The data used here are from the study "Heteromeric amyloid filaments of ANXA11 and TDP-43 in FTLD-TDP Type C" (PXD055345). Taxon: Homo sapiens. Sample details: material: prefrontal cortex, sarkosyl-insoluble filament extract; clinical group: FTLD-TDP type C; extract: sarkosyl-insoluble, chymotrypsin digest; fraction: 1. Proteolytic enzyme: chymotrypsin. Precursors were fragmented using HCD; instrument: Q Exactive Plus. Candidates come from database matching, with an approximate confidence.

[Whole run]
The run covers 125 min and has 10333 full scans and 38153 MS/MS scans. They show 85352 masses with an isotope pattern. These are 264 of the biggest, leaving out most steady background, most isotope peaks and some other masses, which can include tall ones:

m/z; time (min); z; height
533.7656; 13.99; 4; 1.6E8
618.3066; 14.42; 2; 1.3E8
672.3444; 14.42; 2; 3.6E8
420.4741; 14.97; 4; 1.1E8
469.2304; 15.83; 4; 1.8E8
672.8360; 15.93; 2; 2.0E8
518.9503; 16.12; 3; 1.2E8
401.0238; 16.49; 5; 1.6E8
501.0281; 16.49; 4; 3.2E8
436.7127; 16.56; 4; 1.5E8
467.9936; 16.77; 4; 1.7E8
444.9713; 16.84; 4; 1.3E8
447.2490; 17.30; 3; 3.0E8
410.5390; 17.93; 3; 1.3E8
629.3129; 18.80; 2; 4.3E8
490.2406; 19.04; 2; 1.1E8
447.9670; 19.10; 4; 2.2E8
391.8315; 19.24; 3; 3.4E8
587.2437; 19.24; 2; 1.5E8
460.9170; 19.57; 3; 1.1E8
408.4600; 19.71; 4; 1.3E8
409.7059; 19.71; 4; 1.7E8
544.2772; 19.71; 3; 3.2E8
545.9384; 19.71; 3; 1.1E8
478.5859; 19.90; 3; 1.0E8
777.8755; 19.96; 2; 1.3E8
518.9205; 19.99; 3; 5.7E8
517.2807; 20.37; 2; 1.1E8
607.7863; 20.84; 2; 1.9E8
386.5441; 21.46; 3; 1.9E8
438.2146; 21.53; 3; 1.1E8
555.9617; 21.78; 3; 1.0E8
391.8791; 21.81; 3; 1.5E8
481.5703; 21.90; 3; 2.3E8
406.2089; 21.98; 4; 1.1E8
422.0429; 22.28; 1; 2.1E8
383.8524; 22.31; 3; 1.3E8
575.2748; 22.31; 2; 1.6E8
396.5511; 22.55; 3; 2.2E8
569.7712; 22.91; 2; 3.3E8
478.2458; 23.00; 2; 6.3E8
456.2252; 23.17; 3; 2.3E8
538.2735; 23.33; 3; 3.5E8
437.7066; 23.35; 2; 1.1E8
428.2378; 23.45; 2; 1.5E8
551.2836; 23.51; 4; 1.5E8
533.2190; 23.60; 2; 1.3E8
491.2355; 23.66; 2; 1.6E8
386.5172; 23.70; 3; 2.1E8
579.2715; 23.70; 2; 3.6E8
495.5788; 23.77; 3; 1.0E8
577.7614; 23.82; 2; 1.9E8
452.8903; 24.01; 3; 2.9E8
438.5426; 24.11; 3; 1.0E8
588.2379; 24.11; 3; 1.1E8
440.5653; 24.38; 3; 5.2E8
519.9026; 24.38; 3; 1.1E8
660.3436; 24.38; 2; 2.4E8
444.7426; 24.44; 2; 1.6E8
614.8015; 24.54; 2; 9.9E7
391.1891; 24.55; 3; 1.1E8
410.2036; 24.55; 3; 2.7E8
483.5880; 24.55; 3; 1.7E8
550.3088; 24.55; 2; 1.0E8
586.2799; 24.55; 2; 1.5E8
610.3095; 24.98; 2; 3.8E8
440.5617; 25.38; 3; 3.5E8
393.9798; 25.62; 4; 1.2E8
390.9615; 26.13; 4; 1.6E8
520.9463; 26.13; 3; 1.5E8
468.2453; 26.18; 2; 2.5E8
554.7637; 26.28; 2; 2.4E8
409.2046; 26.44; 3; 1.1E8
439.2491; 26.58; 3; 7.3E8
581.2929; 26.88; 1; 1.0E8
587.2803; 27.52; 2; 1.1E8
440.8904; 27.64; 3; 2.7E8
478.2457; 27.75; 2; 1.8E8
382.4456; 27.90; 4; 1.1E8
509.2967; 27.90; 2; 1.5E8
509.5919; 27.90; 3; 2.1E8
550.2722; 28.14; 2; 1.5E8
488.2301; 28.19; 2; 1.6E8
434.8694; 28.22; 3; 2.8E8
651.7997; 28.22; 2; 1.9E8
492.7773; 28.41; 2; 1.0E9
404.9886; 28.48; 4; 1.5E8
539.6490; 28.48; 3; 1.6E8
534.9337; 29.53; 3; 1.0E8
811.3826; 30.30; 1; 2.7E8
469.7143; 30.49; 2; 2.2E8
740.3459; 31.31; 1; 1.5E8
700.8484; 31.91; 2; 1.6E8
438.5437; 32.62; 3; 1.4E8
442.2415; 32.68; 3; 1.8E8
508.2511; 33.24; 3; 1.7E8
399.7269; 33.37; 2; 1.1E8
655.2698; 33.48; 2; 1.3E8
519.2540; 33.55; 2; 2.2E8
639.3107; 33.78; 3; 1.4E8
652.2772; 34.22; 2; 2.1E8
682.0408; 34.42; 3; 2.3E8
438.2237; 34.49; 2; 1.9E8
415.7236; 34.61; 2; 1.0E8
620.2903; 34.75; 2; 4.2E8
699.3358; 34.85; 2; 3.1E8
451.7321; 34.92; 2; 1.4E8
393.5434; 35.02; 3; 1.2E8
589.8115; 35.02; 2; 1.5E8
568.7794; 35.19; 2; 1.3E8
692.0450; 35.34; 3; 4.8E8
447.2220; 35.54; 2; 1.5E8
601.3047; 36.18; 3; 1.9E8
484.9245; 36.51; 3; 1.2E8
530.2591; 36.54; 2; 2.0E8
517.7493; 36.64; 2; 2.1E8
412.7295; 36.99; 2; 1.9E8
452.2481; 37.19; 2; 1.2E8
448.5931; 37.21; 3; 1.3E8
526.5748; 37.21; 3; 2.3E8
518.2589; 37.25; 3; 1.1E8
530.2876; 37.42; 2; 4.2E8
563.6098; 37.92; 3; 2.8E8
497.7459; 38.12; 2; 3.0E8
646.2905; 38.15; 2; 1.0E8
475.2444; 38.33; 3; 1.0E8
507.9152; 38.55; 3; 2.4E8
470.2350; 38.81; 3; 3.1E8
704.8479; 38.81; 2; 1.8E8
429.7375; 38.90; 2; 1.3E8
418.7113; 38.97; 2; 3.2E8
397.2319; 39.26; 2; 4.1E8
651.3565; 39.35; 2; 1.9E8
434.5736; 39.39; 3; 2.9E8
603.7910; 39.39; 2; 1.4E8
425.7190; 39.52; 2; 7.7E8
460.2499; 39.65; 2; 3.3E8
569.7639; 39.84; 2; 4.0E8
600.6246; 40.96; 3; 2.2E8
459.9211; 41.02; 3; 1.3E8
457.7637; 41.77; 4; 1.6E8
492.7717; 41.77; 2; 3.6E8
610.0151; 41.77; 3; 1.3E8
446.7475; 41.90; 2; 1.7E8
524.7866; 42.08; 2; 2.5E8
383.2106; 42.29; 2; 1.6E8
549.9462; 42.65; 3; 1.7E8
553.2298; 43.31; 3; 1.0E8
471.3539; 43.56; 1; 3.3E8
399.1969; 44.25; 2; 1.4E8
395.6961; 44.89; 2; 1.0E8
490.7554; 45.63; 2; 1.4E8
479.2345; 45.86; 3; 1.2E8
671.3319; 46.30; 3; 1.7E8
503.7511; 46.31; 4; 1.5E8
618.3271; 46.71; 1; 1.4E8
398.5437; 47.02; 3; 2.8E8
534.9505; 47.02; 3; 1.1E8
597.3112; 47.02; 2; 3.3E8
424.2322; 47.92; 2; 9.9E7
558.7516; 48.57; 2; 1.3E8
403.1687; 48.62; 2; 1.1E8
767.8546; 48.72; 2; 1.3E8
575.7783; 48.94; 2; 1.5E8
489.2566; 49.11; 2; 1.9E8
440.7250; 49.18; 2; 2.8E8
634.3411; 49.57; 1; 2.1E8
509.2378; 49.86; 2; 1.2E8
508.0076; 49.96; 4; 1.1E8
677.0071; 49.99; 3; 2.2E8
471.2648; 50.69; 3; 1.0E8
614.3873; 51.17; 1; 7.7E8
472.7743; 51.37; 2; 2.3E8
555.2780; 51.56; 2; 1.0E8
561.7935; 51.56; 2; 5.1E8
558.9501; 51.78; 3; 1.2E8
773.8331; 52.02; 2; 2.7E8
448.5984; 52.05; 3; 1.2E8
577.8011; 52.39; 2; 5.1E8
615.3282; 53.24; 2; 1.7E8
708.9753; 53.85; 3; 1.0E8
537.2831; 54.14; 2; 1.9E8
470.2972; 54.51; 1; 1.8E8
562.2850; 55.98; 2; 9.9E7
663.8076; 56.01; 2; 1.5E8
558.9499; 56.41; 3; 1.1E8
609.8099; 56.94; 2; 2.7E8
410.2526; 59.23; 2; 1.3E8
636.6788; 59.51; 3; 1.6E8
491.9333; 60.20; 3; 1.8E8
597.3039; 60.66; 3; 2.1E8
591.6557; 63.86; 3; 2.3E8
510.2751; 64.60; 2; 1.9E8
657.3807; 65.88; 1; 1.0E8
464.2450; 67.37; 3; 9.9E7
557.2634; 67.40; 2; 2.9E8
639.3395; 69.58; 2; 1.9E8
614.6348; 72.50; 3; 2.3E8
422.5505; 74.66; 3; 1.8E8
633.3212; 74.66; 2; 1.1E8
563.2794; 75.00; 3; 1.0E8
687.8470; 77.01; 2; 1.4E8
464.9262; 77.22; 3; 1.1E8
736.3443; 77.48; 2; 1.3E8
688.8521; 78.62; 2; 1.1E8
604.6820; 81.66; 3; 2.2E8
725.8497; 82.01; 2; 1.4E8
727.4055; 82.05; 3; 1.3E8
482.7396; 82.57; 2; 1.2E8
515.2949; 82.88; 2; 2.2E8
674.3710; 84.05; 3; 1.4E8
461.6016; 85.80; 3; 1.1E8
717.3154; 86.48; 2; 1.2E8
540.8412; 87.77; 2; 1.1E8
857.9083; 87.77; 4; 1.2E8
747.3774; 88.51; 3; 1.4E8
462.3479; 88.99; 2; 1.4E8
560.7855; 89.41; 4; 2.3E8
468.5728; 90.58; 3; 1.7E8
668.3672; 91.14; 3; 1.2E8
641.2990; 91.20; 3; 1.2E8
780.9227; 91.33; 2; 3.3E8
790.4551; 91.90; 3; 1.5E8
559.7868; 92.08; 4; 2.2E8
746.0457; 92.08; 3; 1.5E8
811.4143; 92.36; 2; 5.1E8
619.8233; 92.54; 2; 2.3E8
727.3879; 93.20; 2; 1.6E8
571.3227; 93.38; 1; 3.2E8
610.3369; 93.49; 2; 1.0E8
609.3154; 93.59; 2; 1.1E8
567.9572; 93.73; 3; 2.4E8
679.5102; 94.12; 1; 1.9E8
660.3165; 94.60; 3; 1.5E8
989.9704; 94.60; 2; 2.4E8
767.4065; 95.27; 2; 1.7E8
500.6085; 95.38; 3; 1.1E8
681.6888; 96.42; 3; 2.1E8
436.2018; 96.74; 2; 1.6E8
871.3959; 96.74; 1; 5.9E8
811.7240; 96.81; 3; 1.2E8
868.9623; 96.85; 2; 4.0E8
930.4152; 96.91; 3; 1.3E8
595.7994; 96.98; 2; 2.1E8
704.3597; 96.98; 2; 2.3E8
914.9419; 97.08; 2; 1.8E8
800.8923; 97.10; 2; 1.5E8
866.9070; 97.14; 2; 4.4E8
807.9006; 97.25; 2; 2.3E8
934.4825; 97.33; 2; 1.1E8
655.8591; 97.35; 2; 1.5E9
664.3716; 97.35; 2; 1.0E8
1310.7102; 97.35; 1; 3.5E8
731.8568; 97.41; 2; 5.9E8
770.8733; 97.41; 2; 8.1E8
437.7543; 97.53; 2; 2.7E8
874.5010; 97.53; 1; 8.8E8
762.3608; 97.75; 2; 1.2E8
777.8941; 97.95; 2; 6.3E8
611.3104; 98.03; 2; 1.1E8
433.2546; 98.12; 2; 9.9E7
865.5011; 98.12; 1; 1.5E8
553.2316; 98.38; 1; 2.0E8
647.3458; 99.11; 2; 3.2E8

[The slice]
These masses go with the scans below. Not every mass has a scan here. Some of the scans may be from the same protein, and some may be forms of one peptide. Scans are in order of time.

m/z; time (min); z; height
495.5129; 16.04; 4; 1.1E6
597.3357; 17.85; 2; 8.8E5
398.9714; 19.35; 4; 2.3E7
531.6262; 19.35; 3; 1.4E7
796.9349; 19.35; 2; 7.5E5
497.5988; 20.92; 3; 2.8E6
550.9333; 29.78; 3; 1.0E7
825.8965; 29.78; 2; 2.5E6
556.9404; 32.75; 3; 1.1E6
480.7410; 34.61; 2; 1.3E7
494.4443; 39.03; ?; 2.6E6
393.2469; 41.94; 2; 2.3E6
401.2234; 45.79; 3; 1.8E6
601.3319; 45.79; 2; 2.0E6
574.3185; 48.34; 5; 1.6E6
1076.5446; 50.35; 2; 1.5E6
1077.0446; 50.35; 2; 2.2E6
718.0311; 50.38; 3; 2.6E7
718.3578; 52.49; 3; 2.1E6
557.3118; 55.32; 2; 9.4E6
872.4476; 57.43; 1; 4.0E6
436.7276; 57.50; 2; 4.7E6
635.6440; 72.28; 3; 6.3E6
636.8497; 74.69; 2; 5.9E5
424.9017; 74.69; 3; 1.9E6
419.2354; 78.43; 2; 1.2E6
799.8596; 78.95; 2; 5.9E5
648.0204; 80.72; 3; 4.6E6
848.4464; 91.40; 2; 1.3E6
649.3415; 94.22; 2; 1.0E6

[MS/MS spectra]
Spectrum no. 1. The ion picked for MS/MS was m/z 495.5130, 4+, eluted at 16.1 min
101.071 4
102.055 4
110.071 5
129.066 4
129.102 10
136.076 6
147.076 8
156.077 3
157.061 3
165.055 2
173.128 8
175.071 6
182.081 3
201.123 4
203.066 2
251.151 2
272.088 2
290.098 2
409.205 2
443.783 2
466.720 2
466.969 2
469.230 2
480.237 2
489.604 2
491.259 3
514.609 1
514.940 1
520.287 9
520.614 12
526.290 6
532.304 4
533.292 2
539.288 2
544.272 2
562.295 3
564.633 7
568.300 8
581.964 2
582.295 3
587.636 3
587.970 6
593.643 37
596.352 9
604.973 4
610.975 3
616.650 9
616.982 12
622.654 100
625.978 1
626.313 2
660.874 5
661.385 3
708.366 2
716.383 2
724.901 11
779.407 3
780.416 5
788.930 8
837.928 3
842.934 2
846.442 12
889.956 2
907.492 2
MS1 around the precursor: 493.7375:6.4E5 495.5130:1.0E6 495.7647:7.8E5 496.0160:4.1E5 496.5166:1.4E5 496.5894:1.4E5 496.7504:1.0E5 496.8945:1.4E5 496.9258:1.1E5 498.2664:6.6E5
Top hit: ISSDQQEKRKAIREQY - very strong
Fragment matches: 622.654 -> y15^3, 593.643 -> y14^3, 846.442 -> y13^2, 724.901 -> y11^2, 596.352 -> y9^2, 173.128 -> a2, 788.930 -> y12^2, 147.076 -> int(SS-28), 564.633 -> y13^3, 526.290 -> y12^3, 136.076 -> imm(Y), 175.071 -> int(SS), 780.416 -> y12-17^2, 660.874 -> y10^2, 201.123 -> b2, 532.304 -> y8^2, 102.055 -> imm(E), 101.071 -> imm(Q), 837.928 -> y13-17^2, 182.081 -> y1, 779.407 -> y6, 491.259 -> p-17^4, 157.061 -> int(SS-18), 889.956 -> y14^2, 907.492 -> y7, 272.088 -> int(SSD-18), 708.366 -> y5, 203.066 -> int(SD), 716.383 -> y11-17^2, 290.098 -> int(SSD)

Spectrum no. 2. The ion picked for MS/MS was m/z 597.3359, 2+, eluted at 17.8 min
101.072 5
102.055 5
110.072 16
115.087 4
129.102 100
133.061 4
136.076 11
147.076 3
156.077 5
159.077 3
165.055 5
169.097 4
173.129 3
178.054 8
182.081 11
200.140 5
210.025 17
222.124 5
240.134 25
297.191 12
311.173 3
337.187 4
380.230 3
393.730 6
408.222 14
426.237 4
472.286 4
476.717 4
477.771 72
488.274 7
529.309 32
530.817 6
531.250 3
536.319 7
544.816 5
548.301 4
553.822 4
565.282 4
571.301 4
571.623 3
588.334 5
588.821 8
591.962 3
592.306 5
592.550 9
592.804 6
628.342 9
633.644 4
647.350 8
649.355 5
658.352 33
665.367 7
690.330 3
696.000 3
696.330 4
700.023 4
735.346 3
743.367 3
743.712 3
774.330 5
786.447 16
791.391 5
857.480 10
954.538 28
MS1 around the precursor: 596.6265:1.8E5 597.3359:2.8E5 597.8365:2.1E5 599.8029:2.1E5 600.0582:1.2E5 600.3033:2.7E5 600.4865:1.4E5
Top hit: no reliable match

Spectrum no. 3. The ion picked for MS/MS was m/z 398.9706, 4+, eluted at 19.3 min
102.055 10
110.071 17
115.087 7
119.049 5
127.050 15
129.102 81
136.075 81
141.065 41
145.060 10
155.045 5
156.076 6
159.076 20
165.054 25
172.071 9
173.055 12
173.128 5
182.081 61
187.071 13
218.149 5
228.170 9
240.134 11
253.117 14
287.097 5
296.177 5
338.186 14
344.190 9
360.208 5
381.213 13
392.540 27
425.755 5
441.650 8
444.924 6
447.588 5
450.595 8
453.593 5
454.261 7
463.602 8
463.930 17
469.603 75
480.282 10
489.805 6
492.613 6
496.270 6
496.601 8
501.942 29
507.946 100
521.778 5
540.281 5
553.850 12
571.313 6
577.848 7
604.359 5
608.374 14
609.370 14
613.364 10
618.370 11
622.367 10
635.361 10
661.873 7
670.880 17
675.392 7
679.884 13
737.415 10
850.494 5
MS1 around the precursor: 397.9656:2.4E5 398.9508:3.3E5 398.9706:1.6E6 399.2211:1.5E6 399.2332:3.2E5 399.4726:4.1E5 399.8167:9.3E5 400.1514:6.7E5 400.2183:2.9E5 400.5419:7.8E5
Top hit: ADGNEKKLEKVKAY - very strong
Fragment matches: 507.946 -> y13^3, 136.075 -> imm(Y), 469.603 -> y12^3, 182.081 -> y1, 159.076 -> a2, 670.880 -> b12^2, 608.374 -> y5, 253.117 -> y2, 609.370 -> y10-18^2, 187.071 -> b2, 381.213 -> y3, 553.850 -> y9^2, 173.055 -> int(DG), 618.370 -> y10^2, 480.282 -> y4, 102.055 -> imm(E), 737.415 -> y6, 145.060 -> int(DG-28), 172.071 -> int(GN), 228.170 -> int(KV), 450.595 -> y11^3, 661.873 -> b12-18^2, 675.392 -> y11^2, 489.805 -> y8^2, 287.097 -> int(DGN), 360.208 -> y6-18^2, 425.755 -> y7^2, 447.588 -> b12^3, 850.494 -> y7, 296.177 -> y5-17^2

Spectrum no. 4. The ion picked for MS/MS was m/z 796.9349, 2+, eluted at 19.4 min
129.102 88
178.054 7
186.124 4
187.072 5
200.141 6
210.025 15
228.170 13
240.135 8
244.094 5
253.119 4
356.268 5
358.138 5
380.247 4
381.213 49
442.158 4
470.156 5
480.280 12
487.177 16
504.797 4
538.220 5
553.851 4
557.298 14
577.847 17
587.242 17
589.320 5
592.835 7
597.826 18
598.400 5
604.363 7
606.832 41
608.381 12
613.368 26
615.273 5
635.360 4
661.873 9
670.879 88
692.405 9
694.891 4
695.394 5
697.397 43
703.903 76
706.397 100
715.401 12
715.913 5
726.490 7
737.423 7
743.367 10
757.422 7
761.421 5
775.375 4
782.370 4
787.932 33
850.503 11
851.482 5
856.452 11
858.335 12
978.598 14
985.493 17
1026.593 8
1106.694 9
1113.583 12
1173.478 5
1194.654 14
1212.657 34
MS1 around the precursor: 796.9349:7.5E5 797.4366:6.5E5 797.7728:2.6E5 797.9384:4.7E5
The same neutral mass as scan 3, in a different charge state and at about the same time. Shared peaks include scan 3's b12^2, y2, y3, y4, y5, y6, y7 and y9^2.
Top hit: ADGNEKKLEKVKAY - very strong
Fragment matches: 706.397 -> b13^2, 670.879 -> b12^2, 703.903 -> y12^2, 381.213 -> y3, 697.397 -> b13-18^2, 606.832 -> b11^2, 1212.657 -> b11, 787.932 -> p-18^2, 597.826 -> b11-18^2, 985.493 -> b9, 487.177 -> b5, 1194.654 -> b11-18, 978.598 -> y8, 557.298 -> b10^2, 228.170 -> int(KV), 1113.583 -> b10, 608.381 -> y5, 480.280 -> y4, 856.452 -> b8, 850.503 -> y7, 743.367 -> b7, 1106.694 -> y9, 661.873 -> b12-18^2, 737.423 -> y6, 200.141 -> int(KA), 187.072 -> b2, 358.138 -> b4, 695.394 -> y12-17^2, 615.273 -> b6, 244.094 -> b3, 761.421 -> y13^2, 356.268 -> int(KVK), 470.156 -> b5-17, 694.891 -> y12-18^2, 253.119 -> y2, 553.851 -> y9^2

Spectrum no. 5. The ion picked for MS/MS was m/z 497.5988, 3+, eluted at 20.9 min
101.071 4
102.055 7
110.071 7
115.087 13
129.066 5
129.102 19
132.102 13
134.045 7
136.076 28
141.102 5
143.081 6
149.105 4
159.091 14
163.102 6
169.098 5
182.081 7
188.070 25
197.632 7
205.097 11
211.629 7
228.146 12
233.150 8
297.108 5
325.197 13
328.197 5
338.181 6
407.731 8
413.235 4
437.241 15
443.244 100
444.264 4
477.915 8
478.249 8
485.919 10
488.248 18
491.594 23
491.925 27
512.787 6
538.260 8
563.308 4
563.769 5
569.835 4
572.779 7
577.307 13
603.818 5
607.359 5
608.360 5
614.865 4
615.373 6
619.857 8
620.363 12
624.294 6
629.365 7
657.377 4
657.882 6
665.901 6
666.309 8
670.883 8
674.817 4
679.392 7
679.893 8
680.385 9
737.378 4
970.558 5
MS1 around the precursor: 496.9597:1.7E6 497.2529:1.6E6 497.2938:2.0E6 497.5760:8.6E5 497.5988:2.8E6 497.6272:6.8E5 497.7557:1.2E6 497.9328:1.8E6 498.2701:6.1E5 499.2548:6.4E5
Top hit: QRARLAEQAERY - very strong
Fragment matches: 136.076 -> imm(Y), 491.925 -> p-17^3, 491.594 -> p-18^3, 577.307 -> b10^2, 666.309 -> y5, 538.260 -> y4, 102.055 -> imm(E), 679.392 -> b6-17, 182.081 -> y1, 338.181 -> y2, 512.787 -> b9^2, 608.360 -> b5-17, 603.818 -> y10^2, 101.071 -> a1, 413.235 -> b7^2

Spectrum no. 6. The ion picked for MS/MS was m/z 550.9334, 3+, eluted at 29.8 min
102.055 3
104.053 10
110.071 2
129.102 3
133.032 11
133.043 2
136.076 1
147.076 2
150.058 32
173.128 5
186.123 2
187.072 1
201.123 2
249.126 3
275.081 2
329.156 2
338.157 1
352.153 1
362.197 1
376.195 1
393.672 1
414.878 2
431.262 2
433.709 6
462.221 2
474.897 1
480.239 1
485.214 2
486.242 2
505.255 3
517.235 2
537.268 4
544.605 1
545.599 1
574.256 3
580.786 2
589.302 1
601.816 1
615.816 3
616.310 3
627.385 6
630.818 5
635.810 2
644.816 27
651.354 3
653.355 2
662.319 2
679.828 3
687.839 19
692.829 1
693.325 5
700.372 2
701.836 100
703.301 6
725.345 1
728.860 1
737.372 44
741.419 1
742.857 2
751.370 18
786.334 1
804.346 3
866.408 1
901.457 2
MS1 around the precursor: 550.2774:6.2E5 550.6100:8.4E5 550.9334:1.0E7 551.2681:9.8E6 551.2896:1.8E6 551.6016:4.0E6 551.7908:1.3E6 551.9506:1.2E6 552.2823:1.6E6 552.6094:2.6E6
Top hit: GDRSTGETIRSQNVM - very strong
Fragment matches: 701.836 -> b13^2, 150.058 -> y1, 644.816 -> b12^2, 751.370 -> b14^2, 104.053 -> imm(M), 703.301 -> b7, 693.325 -> b13-17^2, 537.268 -> b10^2, 102.055 -> imm(E), 574.256 -> b6, 804.346 -> b8, 249.126 -> y2, 580.786 -> b11^2, 517.235 -> b5, 742.857 -> b14-17^2, 329.156 -> b3, 635.810 -> b12-18^2, 486.242 -> int(RSQN), 352.153 -> b7^2, 786.334 -> b8-18, 393.672 -> b8-18^2, 187.072 -> int(GE), 692.829 -> b13-18^2

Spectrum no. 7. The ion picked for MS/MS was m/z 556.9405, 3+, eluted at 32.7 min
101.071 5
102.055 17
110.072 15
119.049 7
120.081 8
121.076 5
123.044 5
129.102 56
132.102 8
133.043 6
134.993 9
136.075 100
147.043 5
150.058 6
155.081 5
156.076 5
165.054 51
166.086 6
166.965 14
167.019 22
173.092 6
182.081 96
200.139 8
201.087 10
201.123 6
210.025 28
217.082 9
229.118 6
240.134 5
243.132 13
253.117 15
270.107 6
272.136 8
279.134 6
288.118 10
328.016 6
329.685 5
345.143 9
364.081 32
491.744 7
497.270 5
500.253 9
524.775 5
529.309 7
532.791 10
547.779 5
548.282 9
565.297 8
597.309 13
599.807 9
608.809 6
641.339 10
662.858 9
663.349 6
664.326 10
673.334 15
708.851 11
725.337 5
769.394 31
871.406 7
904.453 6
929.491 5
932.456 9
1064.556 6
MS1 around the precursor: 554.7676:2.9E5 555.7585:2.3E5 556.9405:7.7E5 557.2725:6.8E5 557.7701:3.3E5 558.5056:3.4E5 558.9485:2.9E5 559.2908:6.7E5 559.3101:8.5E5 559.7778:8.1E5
Top hit: SGEKKNSVVEASEAAY - strong
Fragment matches: 136.075 -> imm(Y), 182.081 -> y1, 102.055 -> imm(E), 673.334 -> b13^2, 253.117 -> y2, 708.851 -> b14^2, 288.118 -> int(EAS), 664.326 -> b13-18^2, 599.807 -> b12-18^2, 565.297 -> b11^2, 270.107 -> int(EAS-18), 608.809 -> b12^2, 929.491 -> b9

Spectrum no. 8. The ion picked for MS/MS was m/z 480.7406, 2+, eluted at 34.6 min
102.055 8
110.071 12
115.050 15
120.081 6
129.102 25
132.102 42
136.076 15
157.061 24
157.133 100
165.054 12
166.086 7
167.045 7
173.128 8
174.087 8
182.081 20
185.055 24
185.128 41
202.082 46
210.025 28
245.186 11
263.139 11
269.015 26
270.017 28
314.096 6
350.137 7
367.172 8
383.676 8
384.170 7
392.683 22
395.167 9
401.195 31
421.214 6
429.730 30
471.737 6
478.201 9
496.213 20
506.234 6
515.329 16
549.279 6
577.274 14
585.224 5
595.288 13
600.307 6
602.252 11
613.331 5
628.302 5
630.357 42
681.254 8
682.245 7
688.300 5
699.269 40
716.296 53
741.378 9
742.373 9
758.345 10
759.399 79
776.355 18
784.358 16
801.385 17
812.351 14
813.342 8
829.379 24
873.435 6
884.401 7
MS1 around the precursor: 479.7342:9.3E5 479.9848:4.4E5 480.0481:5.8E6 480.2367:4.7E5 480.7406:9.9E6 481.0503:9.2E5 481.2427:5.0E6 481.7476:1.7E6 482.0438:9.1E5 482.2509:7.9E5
Top hit: SNEDRNLL - very strong
Fragment matches: 759.399 -> y6, 716.296 -> b6, 202.082 -> b2, 132.102 -> y1, 630.357 -> y5, 699.269 -> b6-17, 829.379 -> b7, 185.055 -> b2-17, 801.385 -> a7, 515.329 -> y4, 812.351 -> b7-17, 245.186 -> y2, 602.252 -> b5, 742.373 -> y6-17, 102.055 -> imm(E), 174.087 -> a2, 350.137 -> b6-17^2, 471.737 -> p-18^2, 314.096 -> b3-17, 873.435 -> y7, 585.224 -> b5-17, 613.331 -> y5-17, 688.300 -> a6

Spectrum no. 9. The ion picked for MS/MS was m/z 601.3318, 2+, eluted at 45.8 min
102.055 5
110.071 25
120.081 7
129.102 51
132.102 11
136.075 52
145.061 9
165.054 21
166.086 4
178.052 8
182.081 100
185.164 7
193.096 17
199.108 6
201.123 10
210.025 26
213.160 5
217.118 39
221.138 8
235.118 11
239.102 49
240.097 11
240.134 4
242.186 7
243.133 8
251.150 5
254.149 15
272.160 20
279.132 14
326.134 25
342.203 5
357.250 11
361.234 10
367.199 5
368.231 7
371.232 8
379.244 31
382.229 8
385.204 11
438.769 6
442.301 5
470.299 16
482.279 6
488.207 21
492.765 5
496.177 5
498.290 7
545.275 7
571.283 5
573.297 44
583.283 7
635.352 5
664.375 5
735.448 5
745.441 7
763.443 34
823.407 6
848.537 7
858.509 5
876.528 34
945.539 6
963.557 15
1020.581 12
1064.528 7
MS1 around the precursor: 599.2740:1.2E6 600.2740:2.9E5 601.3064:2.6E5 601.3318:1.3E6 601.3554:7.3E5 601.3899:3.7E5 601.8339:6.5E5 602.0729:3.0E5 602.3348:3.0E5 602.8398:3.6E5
Top hit: KIHPTSVISGY - very strong
Fragment matches: 182.081 -> y1, 136.075 -> imm(Y), 239.102 -> y2, 876.528 -> b8, 763.443 -> b7, 379.244 -> b3, 326.134 -> y3, 110.071 -> imm(H), 963.557 -> b9, 1020.581 -> b10, 385.204 -> int(PTSV), 235.118 -> int(HP), 201.123 -> int(IS), 361.234 -> b3-18, 145.061 -> int(SG), 382.229 -> b7^2, 498.290 -> int(PTSVI), 848.537 -> a8, 185.164 -> int(VI-28), 745.441 -> b7-18, 242.186 -> b2, 438.769 -> b8^2, 482.279 -> b9^2, 199.108 -> int(PT), 664.375 -> b6, 251.150 -> int(IH), 858.509 -> b8-18, 213.160 -> int(VI), 735.448 -> a7

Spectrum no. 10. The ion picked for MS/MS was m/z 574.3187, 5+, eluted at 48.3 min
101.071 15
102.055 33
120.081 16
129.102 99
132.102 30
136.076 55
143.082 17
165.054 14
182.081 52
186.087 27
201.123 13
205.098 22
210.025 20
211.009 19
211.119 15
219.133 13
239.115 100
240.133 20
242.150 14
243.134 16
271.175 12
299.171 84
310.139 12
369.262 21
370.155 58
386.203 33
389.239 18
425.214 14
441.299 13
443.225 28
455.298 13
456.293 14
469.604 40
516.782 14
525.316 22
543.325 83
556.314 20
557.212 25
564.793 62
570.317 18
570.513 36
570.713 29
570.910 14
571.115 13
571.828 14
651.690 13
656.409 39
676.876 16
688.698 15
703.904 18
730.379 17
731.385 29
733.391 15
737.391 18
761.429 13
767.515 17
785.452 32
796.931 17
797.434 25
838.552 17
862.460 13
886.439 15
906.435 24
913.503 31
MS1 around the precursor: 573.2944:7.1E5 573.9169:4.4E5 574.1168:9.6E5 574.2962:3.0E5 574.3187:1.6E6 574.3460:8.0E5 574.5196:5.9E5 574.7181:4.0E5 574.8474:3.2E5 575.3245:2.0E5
Top hit: RVISSIEQKTMADGNEKKLEKVKAY isolated at M+2 - strong
Fragment matches: 543.325 -> b5, 136.076 -> imm(Y), 182.081 -> y1, 469.604 -> y12^3, 656.409 -> b6, 570.513 -> p-17^5, 102.055 -> imm(E), 386.203 -> int(EQK), 785.452 -> b7, 913.503 -> b8, 570.713 -> p-17^5 iso1, 797.434 -> y14^2 iso1, 525.316 -> b5-18, 369.262 -> b3, 570.317 -> p-18^5, 737.391 -> y19^3, 703.904 -> y12^2, 796.931 -> y14^2, 730.379 -> b13^2, 120.081 -> b2-17^2, 101.071 -> imm(Q), 571.828 -> b10^2, 570.910 -> p-17^5 iso2, 456.293 -> b4, 761.429 -> y13^2, 571.115 -> p-17^5 iso3, 651.690 -> y17^3, 862.460 -> y15^2

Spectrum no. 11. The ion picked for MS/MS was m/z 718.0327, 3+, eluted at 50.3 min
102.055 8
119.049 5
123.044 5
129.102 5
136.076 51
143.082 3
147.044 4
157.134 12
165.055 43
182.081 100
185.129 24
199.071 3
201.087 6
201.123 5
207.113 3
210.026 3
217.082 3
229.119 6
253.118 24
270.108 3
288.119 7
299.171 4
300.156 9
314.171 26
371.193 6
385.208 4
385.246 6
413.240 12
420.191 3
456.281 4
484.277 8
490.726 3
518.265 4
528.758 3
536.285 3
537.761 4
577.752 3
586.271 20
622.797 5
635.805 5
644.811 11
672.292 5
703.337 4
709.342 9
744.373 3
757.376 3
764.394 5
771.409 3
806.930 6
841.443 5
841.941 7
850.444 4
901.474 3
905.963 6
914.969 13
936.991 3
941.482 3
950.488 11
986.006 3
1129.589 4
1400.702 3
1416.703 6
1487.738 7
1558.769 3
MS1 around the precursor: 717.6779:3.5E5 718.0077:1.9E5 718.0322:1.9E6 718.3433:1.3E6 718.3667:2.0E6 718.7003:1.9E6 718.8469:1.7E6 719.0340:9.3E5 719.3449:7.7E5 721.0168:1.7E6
Relative to scan 7, the neutral mass is about 483.28 Da heavier. The peaks in common include scan 7's y1 and y2. Moved by the same mass, divided by the ion's charge: scan 7's b11^2 to 806.930 (b16^2 here), b12^2 to 850.444 (b17^2 here), b13^2 to 914.969 (b18^2 here), b14^2 to 950.488 (b19^2 here).
Top hit: LAEVASGEKKNSVVEASEAAY - very strong
Fragment matches: 182.081 -> y1, 136.076 -> imm(Y), 314.171 -> b3, 253.118 -> y2, 185.129 -> b2, 914.969 -> b18^2, 157.134 -> a2, 413.240 -> b4, 950.488 -> b19^2, 300.156 -> int(AEV), 102.055 -> imm(E), 484.277 -> b5, 288.119 -> int(EAS), 841.941 -> b17-17^2, 229.119 -> int(EV), 905.963 -> b18-18^2, 201.087 -> int(AE), 385.246 -> a4, 371.193 -> int(AEVA), 806.930 -> b16^2, 841.443 -> b17-18^2, 201.123 -> int(EV-28), 850.444 -> b17^2, 456.281 -> a5, 217.082 -> int(SE), 757.376 -> b8, 771.409 -> b15^2, 270.108 -> int(EAS-18), 986.006 -> b20^2, 941.482 -> b19-18^2, 199.071 -> int(SE-18), 143.082 -> int(AA)

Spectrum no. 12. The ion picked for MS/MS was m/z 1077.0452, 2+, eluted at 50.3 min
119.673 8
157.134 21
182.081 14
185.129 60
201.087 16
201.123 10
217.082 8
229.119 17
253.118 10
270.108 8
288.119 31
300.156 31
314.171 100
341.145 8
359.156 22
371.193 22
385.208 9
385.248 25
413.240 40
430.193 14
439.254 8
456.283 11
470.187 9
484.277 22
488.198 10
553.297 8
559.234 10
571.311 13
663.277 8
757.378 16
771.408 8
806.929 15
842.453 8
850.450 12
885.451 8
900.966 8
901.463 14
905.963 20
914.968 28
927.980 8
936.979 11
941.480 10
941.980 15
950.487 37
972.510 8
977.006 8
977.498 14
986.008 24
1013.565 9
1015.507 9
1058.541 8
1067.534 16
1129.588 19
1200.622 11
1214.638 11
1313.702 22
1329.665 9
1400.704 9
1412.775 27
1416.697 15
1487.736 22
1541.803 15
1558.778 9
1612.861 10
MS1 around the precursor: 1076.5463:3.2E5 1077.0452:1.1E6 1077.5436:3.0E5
Top hit: LAEVASGEKKNSVVEASEAAY isolated at M+1 - very strong
Fragment matches: 314.171 -> b3, 185.129 -> b2, 413.240 -> b4, 950.487 -> b19^2, 300.156 -> int(AEV), 288.119 -> int(EAS), 914.968 -> b18^2, 1412.775 -> b14, 986.008 -> b20^2, 359.156 -> int(ASEA), 371.193 -> int(AEVA), 1313.702 -> b13, 484.277 -> b5, 157.134 -> a2, 905.963 -> b18-18^2, 229.119 -> int(EV), 757.378 -> b8, 201.087 -> int(AE), 1067.534 -> p-18^2, 806.929 -> b16^2, 1541.803 -> b15, 941.980 -> b19-17^2, 977.498 -> b20-17^2, 182.081 -> y1, 571.311 -> b6, 850.450 -> b17^2, 456.283 -> a5, 1214.638 -> b12, 1612.861 -> b16, 201.123 -> int(EV-28), 941.480 -> b19-18^2, 253.118 -> y2, 1013.565 -> b10, 217.082 -> int(SE), 771.408 -> b15^2, 977.006 -> b20-18^2, 553.297 -> b6-18, 270.108 -> int(EAS-18)

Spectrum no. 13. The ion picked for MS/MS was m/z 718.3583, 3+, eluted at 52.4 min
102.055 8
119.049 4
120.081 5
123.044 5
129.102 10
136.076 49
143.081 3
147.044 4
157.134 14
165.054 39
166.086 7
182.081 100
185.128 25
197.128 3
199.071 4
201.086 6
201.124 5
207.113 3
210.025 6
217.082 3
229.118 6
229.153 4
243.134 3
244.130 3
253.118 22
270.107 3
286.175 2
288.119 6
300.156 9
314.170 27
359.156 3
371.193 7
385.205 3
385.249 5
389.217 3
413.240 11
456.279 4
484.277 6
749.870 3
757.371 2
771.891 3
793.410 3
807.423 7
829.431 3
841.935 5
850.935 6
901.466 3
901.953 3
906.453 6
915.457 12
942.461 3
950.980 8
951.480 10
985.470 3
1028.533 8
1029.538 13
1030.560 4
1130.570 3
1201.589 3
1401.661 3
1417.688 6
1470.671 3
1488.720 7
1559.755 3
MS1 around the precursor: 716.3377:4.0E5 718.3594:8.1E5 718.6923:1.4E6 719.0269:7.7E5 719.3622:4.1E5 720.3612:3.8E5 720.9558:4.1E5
Against scan 11, this peptide measures about 0.98 Da heavier. Shared peaks include scan 11's b2, b3, b4, b5, b8, y1 and y2. Shifted by that mass, divided by the ion's charge: that scan's b16^2 to 807.423, b17^2 to 850.935, b18^2 to 915.457, b19^2 to 950.980.
Top hit: LAEVASGEKKN(+0.98)SVVEASEAAY - strong
Fragment matches: 182.081 -> y1, 136.076 -> imm(Y), 314.170 -> b3, 185.128 -> b2, 253.118 -> y2, 157.134 -> a2, 915.457 -> b18^2, 413.240 -> b4, 951.480 -> b19^2 iso1, 300.156 -> int(AEV), 102.055 -> imm(E), 950.980 -> b19^2, 807.423 -> b16^2, 371.193 -> int(AEVA), 906.453 -> b18-18^2, 484.277 -> b5, 229.118 -> int(EV), 288.119 -> int(EAS), 850.935 -> b17^2, 201.086 -> int(AE), 841.935 -> b17-18^2, 201.124 -> int(EV-28), 199.071 -> int(SE-18), 456.279 -> a5, 217.082 -> int(SE), 244.130 -> int(KN(+0.98)), 270.107 -> int(EAS-18), 359.156 -> int(ASEA), 143.081 -> int(AA), 942.461 -> b19-17^2, 286.175 -> a3, 757.371 -> b8

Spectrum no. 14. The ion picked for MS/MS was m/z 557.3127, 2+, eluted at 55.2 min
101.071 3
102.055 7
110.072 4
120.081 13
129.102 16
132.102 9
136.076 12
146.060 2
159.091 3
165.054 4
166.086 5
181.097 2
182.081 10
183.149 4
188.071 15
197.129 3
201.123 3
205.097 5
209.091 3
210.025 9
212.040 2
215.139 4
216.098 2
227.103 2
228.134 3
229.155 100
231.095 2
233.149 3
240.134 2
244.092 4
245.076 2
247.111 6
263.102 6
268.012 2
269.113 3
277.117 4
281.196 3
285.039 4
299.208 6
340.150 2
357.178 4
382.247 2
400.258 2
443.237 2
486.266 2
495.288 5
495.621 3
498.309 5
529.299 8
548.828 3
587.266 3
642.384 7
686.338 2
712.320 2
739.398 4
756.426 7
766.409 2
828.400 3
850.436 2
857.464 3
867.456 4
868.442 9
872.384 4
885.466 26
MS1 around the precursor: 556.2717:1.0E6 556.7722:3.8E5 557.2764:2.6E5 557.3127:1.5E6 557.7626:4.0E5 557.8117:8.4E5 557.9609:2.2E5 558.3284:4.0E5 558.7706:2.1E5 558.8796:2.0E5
Top hit: KAVTELNEPL - very strong
Fragment matches: 229.155 -> y2, 885.466 -> b8, 132.102 -> y1, 868.442 -> b8-17, 529.299 -> b5, 642.384 -> b6, 756.426 -> b7, 102.055 -> imm(E), 299.208 -> b3, 739.398 -> b7-17, 867.456 -> b8-18, 244.092 -> int(NE), 357.178 -> int(ELN), 209.091 -> int(EP-18), 201.123 -> int(VT), 228.134 -> int(LN), 281.196 -> b3-18, 400.258 -> b4, 443.237 -> b8^2, 216.098 -> int(NE-28), 227.103 -> int(EP), 382.247 -> b4-18

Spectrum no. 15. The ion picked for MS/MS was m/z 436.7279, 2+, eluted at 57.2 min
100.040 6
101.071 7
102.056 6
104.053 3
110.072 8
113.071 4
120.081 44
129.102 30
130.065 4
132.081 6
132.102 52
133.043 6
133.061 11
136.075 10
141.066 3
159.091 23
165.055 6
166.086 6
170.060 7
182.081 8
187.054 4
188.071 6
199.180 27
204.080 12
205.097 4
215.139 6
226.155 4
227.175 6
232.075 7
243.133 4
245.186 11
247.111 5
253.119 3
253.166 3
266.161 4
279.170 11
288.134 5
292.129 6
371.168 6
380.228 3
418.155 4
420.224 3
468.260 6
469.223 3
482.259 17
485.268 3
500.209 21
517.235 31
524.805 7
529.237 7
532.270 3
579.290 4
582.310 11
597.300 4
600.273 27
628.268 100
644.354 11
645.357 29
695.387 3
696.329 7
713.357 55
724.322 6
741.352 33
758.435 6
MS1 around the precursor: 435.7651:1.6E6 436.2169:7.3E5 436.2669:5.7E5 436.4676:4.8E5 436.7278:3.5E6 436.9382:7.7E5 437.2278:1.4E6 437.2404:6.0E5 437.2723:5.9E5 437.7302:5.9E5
Top hit: (+42.01)-GDREQLL - very strong
Fragment matches: 628.268 -> b5, 713.357 -> a6, 132.102 -> y1, 741.352 -> b6, 600.273 -> a5, 500.209 -> b4, 245.186 -> y2, 529.237 -> int(DREQ), 101.071 -> imm(Q), 102.056 -> imm(E), 100.040 -> b1, 371.168 -> b3, 724.322 -> b6-17, 227.175 -> y2-18

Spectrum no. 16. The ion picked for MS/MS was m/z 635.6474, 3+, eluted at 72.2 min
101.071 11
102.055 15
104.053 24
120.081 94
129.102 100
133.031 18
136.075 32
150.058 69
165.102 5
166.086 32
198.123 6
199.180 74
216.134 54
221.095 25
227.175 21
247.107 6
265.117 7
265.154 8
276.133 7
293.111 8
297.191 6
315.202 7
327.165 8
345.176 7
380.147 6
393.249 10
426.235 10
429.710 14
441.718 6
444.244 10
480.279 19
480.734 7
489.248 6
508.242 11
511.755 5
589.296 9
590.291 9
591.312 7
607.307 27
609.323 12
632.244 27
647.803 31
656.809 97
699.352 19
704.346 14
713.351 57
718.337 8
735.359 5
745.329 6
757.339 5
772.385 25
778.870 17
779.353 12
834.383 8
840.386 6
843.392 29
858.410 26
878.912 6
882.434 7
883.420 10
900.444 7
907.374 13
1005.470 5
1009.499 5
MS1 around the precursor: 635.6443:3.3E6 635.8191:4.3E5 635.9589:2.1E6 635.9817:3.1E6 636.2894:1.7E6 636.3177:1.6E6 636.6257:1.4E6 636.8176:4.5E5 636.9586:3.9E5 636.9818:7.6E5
Top hit: LIKNC(+57.02)NDFQYESKVF - very strong
Fragment matches: 120.081 -> imm(F), 199.180 -> a2, 136.075 -> imm(Y), 166.086 -> y1, 858.410 -> b7, 772.385 -> y6, 227.175 -> b2, 480.279 -> y4, 102.055 -> imm(E), 429.710 -> b7^2, 609.323 -> y5, 101.071 -> imm(Q), 508.242 -> int(YESK), 444.244 -> int(ESKV), 393.249 -> y3, 883.420 -> y7-17, 327.165 -> int(ESK-18), 265.154 -> y2, 315.202 -> int(SKV), 345.176 -> int(ESK), 591.312 -> y5-18, 882.434 -> y7-18, 900.444 -> y7, 380.147 -> int(YES), 297.191 -> int(SKV-18), 441.718 -> y7-18^2

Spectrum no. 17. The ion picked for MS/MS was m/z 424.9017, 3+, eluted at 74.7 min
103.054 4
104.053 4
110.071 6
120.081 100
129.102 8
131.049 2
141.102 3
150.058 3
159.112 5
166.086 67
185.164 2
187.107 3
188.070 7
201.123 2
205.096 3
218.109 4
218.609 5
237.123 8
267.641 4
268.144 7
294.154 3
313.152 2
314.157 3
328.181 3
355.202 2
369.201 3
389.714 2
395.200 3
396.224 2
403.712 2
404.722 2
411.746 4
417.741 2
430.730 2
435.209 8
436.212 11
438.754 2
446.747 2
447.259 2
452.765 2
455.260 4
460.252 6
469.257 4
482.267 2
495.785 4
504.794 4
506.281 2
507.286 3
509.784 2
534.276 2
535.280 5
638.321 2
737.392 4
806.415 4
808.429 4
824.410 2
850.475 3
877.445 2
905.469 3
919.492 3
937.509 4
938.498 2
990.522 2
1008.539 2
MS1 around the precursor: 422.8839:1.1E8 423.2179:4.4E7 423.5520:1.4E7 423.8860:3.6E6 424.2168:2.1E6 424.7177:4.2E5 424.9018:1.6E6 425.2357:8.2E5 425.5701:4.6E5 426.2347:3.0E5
Top hit: VGHTKDVLSVAF - very strong
Fragment matches: 120.081 -> imm(F), 166.086 -> y1, 129.102 -> a2, 237.123 -> y2, 110.071 -> imm(H), 460.252 -> b9-18^2, 159.112 -> int(SV-28), 937.509 -> b9, 469.257 -> b9^2, 737.392 -> b7, 187.107 -> int(SV), 294.154 -> b3, 919.492 -> b9-18, 395.200 -> b4, 850.475 -> b8, 369.201 -> b7^2, 638.321 -> b6, 509.784 -> b10-18^2, 201.123 -> int(LS)

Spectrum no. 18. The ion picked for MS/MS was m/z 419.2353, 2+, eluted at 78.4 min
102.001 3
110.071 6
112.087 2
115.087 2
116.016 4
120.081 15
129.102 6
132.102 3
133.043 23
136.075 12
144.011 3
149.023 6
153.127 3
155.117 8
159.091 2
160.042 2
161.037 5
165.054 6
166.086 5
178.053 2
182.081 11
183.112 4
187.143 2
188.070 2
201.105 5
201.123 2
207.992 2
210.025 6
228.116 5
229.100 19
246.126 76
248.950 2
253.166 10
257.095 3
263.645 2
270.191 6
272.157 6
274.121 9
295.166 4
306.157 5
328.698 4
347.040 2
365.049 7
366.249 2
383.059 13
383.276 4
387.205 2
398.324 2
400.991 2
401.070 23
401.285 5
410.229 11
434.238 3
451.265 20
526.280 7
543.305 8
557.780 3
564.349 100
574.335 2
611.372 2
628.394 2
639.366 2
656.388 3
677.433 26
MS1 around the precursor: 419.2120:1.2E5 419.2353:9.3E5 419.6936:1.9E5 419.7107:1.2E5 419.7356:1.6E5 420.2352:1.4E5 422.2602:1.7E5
Top hit: AAMLRIY - very strong
Fragment matches: 564.349 -> y4, 246.126 -> a3, 451.265 -> y3, 136.075 -> imm(Y), 410.229 -> p-18^2, 182.081 -> y1, 274.121 -> b3, 543.305 -> b5, 526.280 -> b5-17, 272.157 -> b5^2, 270.191 -> int(LR), 328.698 -> b6^2, 383.276 -> int(LRI), 295.166 -> y2, 434.238 -> y3-17, 656.388 -> b6, 628.394 -> a6, 263.645 -> b5-17^2, 639.366 -> b6-17, 112.087 -> imm(R-17), 115.087 -> a2, 387.205 -> b4

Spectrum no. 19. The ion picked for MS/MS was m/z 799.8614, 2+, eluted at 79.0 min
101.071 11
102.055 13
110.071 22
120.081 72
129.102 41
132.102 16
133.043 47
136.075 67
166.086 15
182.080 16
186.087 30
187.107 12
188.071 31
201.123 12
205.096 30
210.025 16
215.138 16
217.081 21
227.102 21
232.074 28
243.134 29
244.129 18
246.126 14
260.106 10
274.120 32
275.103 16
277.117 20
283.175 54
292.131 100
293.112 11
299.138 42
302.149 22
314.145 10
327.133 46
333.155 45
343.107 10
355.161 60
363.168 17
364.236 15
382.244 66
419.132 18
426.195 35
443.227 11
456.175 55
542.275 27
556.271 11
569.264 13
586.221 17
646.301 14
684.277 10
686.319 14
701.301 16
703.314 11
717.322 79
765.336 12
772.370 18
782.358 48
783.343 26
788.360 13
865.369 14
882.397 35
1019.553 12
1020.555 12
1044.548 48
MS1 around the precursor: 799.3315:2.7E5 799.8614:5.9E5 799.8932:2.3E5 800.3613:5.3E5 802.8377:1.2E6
Top hit: YYEIQNAPEQAC(+57.02)L - very strong
Fragment matches: 292.131 -> y2, 717.322 -> y6, 136.075 -> imm(Y), 355.161 -> int(PEQ), 456.175 -> b3, 133.043 -> imm(C(cam)), 327.133 -> b2, 299.138 -> a2, 426.195 -> int(APEQ), 882.397 -> b7, 274.120 -> y2-18, 363.168 -> y3, 132.102 -> y1, 865.369 -> b7-17, 788.360 -> y7, 569.264 -> b4, 102.055 -> imm(E), 101.071 -> imm(Q), 314.145 -> int(QNA)

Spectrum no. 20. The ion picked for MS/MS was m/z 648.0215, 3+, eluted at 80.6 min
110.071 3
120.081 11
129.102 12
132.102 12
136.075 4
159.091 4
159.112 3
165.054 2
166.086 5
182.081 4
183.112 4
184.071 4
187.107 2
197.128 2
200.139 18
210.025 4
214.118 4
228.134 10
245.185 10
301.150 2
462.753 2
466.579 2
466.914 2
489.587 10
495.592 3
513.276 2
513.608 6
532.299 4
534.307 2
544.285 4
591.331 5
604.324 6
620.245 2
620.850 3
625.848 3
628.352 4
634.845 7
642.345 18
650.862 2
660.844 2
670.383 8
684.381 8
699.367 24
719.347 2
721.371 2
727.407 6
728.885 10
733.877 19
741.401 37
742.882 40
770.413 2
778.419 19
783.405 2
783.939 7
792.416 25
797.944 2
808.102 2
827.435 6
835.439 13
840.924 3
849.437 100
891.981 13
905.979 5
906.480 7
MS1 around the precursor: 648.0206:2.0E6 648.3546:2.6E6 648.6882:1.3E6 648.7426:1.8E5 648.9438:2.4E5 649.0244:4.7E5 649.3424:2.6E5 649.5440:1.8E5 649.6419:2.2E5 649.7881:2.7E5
Top hit: TDIRGQPRYPVNSVNIL - very strong
Fragment matches: 849.437 -> b15^2, 742.882 -> b13^2, 792.416 -> b14^2, 699.367 -> b12^2, 733.877 -> b13-18^2, 642.345 -> b11^2, 200.139 -> int(NI-28), 132.102 -> y1, 245.185 -> y2, 228.134 -> int(NI), 906.480 -> b8-18, 905.979 -> b16^2, 544.285 -> b9^2, 136.075 -> imm(Y), 214.118 -> int(VN), 840.924 -> b15-17^2, 159.112 -> int(SV-28), 187.107 -> int(SV), 301.150 -> int(VNS), 783.405 -> b14-18^2, 797.944 -> y14-18^2, 462.753 -> b8^2, 197.128 -> int(PV)

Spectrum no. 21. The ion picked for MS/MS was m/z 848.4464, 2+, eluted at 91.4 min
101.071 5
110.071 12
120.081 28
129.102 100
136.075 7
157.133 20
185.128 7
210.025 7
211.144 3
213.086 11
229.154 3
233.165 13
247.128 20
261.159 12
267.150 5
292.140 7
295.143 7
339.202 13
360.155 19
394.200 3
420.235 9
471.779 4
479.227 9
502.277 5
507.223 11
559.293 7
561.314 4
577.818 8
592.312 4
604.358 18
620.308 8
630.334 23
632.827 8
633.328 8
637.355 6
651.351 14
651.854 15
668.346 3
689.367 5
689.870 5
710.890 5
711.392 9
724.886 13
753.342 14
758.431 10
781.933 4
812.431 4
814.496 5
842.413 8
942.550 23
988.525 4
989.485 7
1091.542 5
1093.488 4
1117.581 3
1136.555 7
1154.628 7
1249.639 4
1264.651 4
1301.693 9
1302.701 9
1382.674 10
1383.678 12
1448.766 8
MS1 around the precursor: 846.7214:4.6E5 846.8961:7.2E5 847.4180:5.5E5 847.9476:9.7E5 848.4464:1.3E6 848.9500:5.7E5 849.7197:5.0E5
Top hit: no confident match

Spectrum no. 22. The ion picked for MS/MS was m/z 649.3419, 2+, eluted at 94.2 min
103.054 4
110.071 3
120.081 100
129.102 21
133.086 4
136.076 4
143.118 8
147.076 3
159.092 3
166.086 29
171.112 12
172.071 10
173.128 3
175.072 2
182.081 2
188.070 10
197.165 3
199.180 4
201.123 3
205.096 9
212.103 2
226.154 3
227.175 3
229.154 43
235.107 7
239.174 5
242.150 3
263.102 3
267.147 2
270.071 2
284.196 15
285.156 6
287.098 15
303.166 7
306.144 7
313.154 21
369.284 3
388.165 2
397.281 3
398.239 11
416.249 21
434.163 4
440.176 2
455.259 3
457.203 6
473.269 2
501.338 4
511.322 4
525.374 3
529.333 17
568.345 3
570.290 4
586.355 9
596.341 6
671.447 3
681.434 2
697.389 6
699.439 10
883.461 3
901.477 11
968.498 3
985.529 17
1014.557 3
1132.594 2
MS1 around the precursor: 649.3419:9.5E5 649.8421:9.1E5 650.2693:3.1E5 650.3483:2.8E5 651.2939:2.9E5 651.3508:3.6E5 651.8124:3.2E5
Top hit: SSKIIGINGDFF - very strong
Fragment matches: 120.081 -> imm(F), 166.086 -> y1, 313.154 -> y2, 416.249 -> b4, 985.529 -> b10, 529.333 -> b5, 287.098 -> int(NGD), 284.196 -> int(IIG), 171.112 -> int(IG), 398.239 -> b4-18, 699.439 -> b7, 172.071 -> int(NG), 586.355 -> b6, 143.118 -> int(IG-28), 235.107 -> int(DF-28), 303.166 -> b3, 285.156 -> b3-18, 434.163 -> int(NGDF), 501.338 -> a5, 511.322 -> b5-18, 199.180 -> int(II-28), 263.102 -> int(DF), 671.447 -> a7, 568.345 -> b6-18, 968.498 -> b10-17, 147.076 -> a2, 397.281 -> int(IIGI), 227.175 -> int(II), 681.434 -> b7-18, 1132.594 -> b11, 175.072 -> b2

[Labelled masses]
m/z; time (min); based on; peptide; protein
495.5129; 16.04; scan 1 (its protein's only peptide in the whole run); ISSDQQEKRKAIREQY; IFT81 (rests on one peptide)
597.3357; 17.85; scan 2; unlabelled; -
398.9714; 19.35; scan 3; ADGNEKKLEKVKAY; YWHAH
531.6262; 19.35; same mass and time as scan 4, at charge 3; ADGNEKKLEKVKAY; YWHAH
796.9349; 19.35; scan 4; ADGNEKKLEKVKAY; YWHAH
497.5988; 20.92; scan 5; QRARLAEQAERY; YWHAH
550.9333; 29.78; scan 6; GDRSTGETIRSQNVM; TCP1
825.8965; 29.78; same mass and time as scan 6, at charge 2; GDRSTGETIRSQNVM; TCP1
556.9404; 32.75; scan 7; SGEKKNSVVEASEAAY; YWHAH
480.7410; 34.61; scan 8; SNEDRNLL; YWHAH
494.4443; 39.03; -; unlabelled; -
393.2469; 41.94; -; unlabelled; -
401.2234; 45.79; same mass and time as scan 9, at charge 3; KIHPTSVISGY; TCP1
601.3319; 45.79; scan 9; KIHPTSVISGY; TCP1
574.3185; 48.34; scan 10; RVISSIEQKTMADGNEKKLEKVKAY isolated at M+2; YWHAH
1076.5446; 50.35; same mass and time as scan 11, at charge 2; LAEVASGEKKNSVVEASEAAY; YWHAH
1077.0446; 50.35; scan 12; LAEVASGEKKNSVVEASEAAY isolated at M+1; YWHAH
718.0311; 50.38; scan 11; LAEVASGEKKNSVVEASEAAY; YWHAH
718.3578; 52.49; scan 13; LAEVASGEKKN(+0.98)SVVEASEAAY; YWHAH
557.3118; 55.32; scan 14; KAVTELNEPL; YWHAH
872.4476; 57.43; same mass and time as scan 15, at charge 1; (+42.01)-GDREQLL; YWHAH
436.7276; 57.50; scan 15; (+42.01)-GDREQLL; YWHAH
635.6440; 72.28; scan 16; LIKNC(+57.02)NDFQYESKVF; YWHAH
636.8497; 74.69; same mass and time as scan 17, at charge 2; VGHTKDVLSVAF; RACK1
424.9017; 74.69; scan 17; VGHTKDVLSVAF; RACK1
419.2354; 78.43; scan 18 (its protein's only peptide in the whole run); AAMLRIY; PLBD1 (rests on one peptide)
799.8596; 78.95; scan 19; YYEIQNAPEQAC(+57.02)L; YWHAH
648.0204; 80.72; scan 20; TDIRGQPRYPVNSVNIL; TCP1
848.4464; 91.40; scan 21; unlabelled; -
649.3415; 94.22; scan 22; SSKIIGINGDFF; TCP1

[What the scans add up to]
- Scans 3, 4, 5, 7, 8, 10, 11, 12, 13, 14, 15, 16 and 19: 10 peptides of 14-3-3 protein eta (YWHAH, Q04917). These scans cover residues 2-20, 28-45, 61-85, 108-122, 134-154 and 183-195 of its 246 residues.
- Scans 6, 9, 20 and 22: 4 peptides of T-complex protein 1 subunit alpha (TCP1, P17987). These scans cover residues 9-23, 111-121, 157-168 and 182-198 of its 556 residues.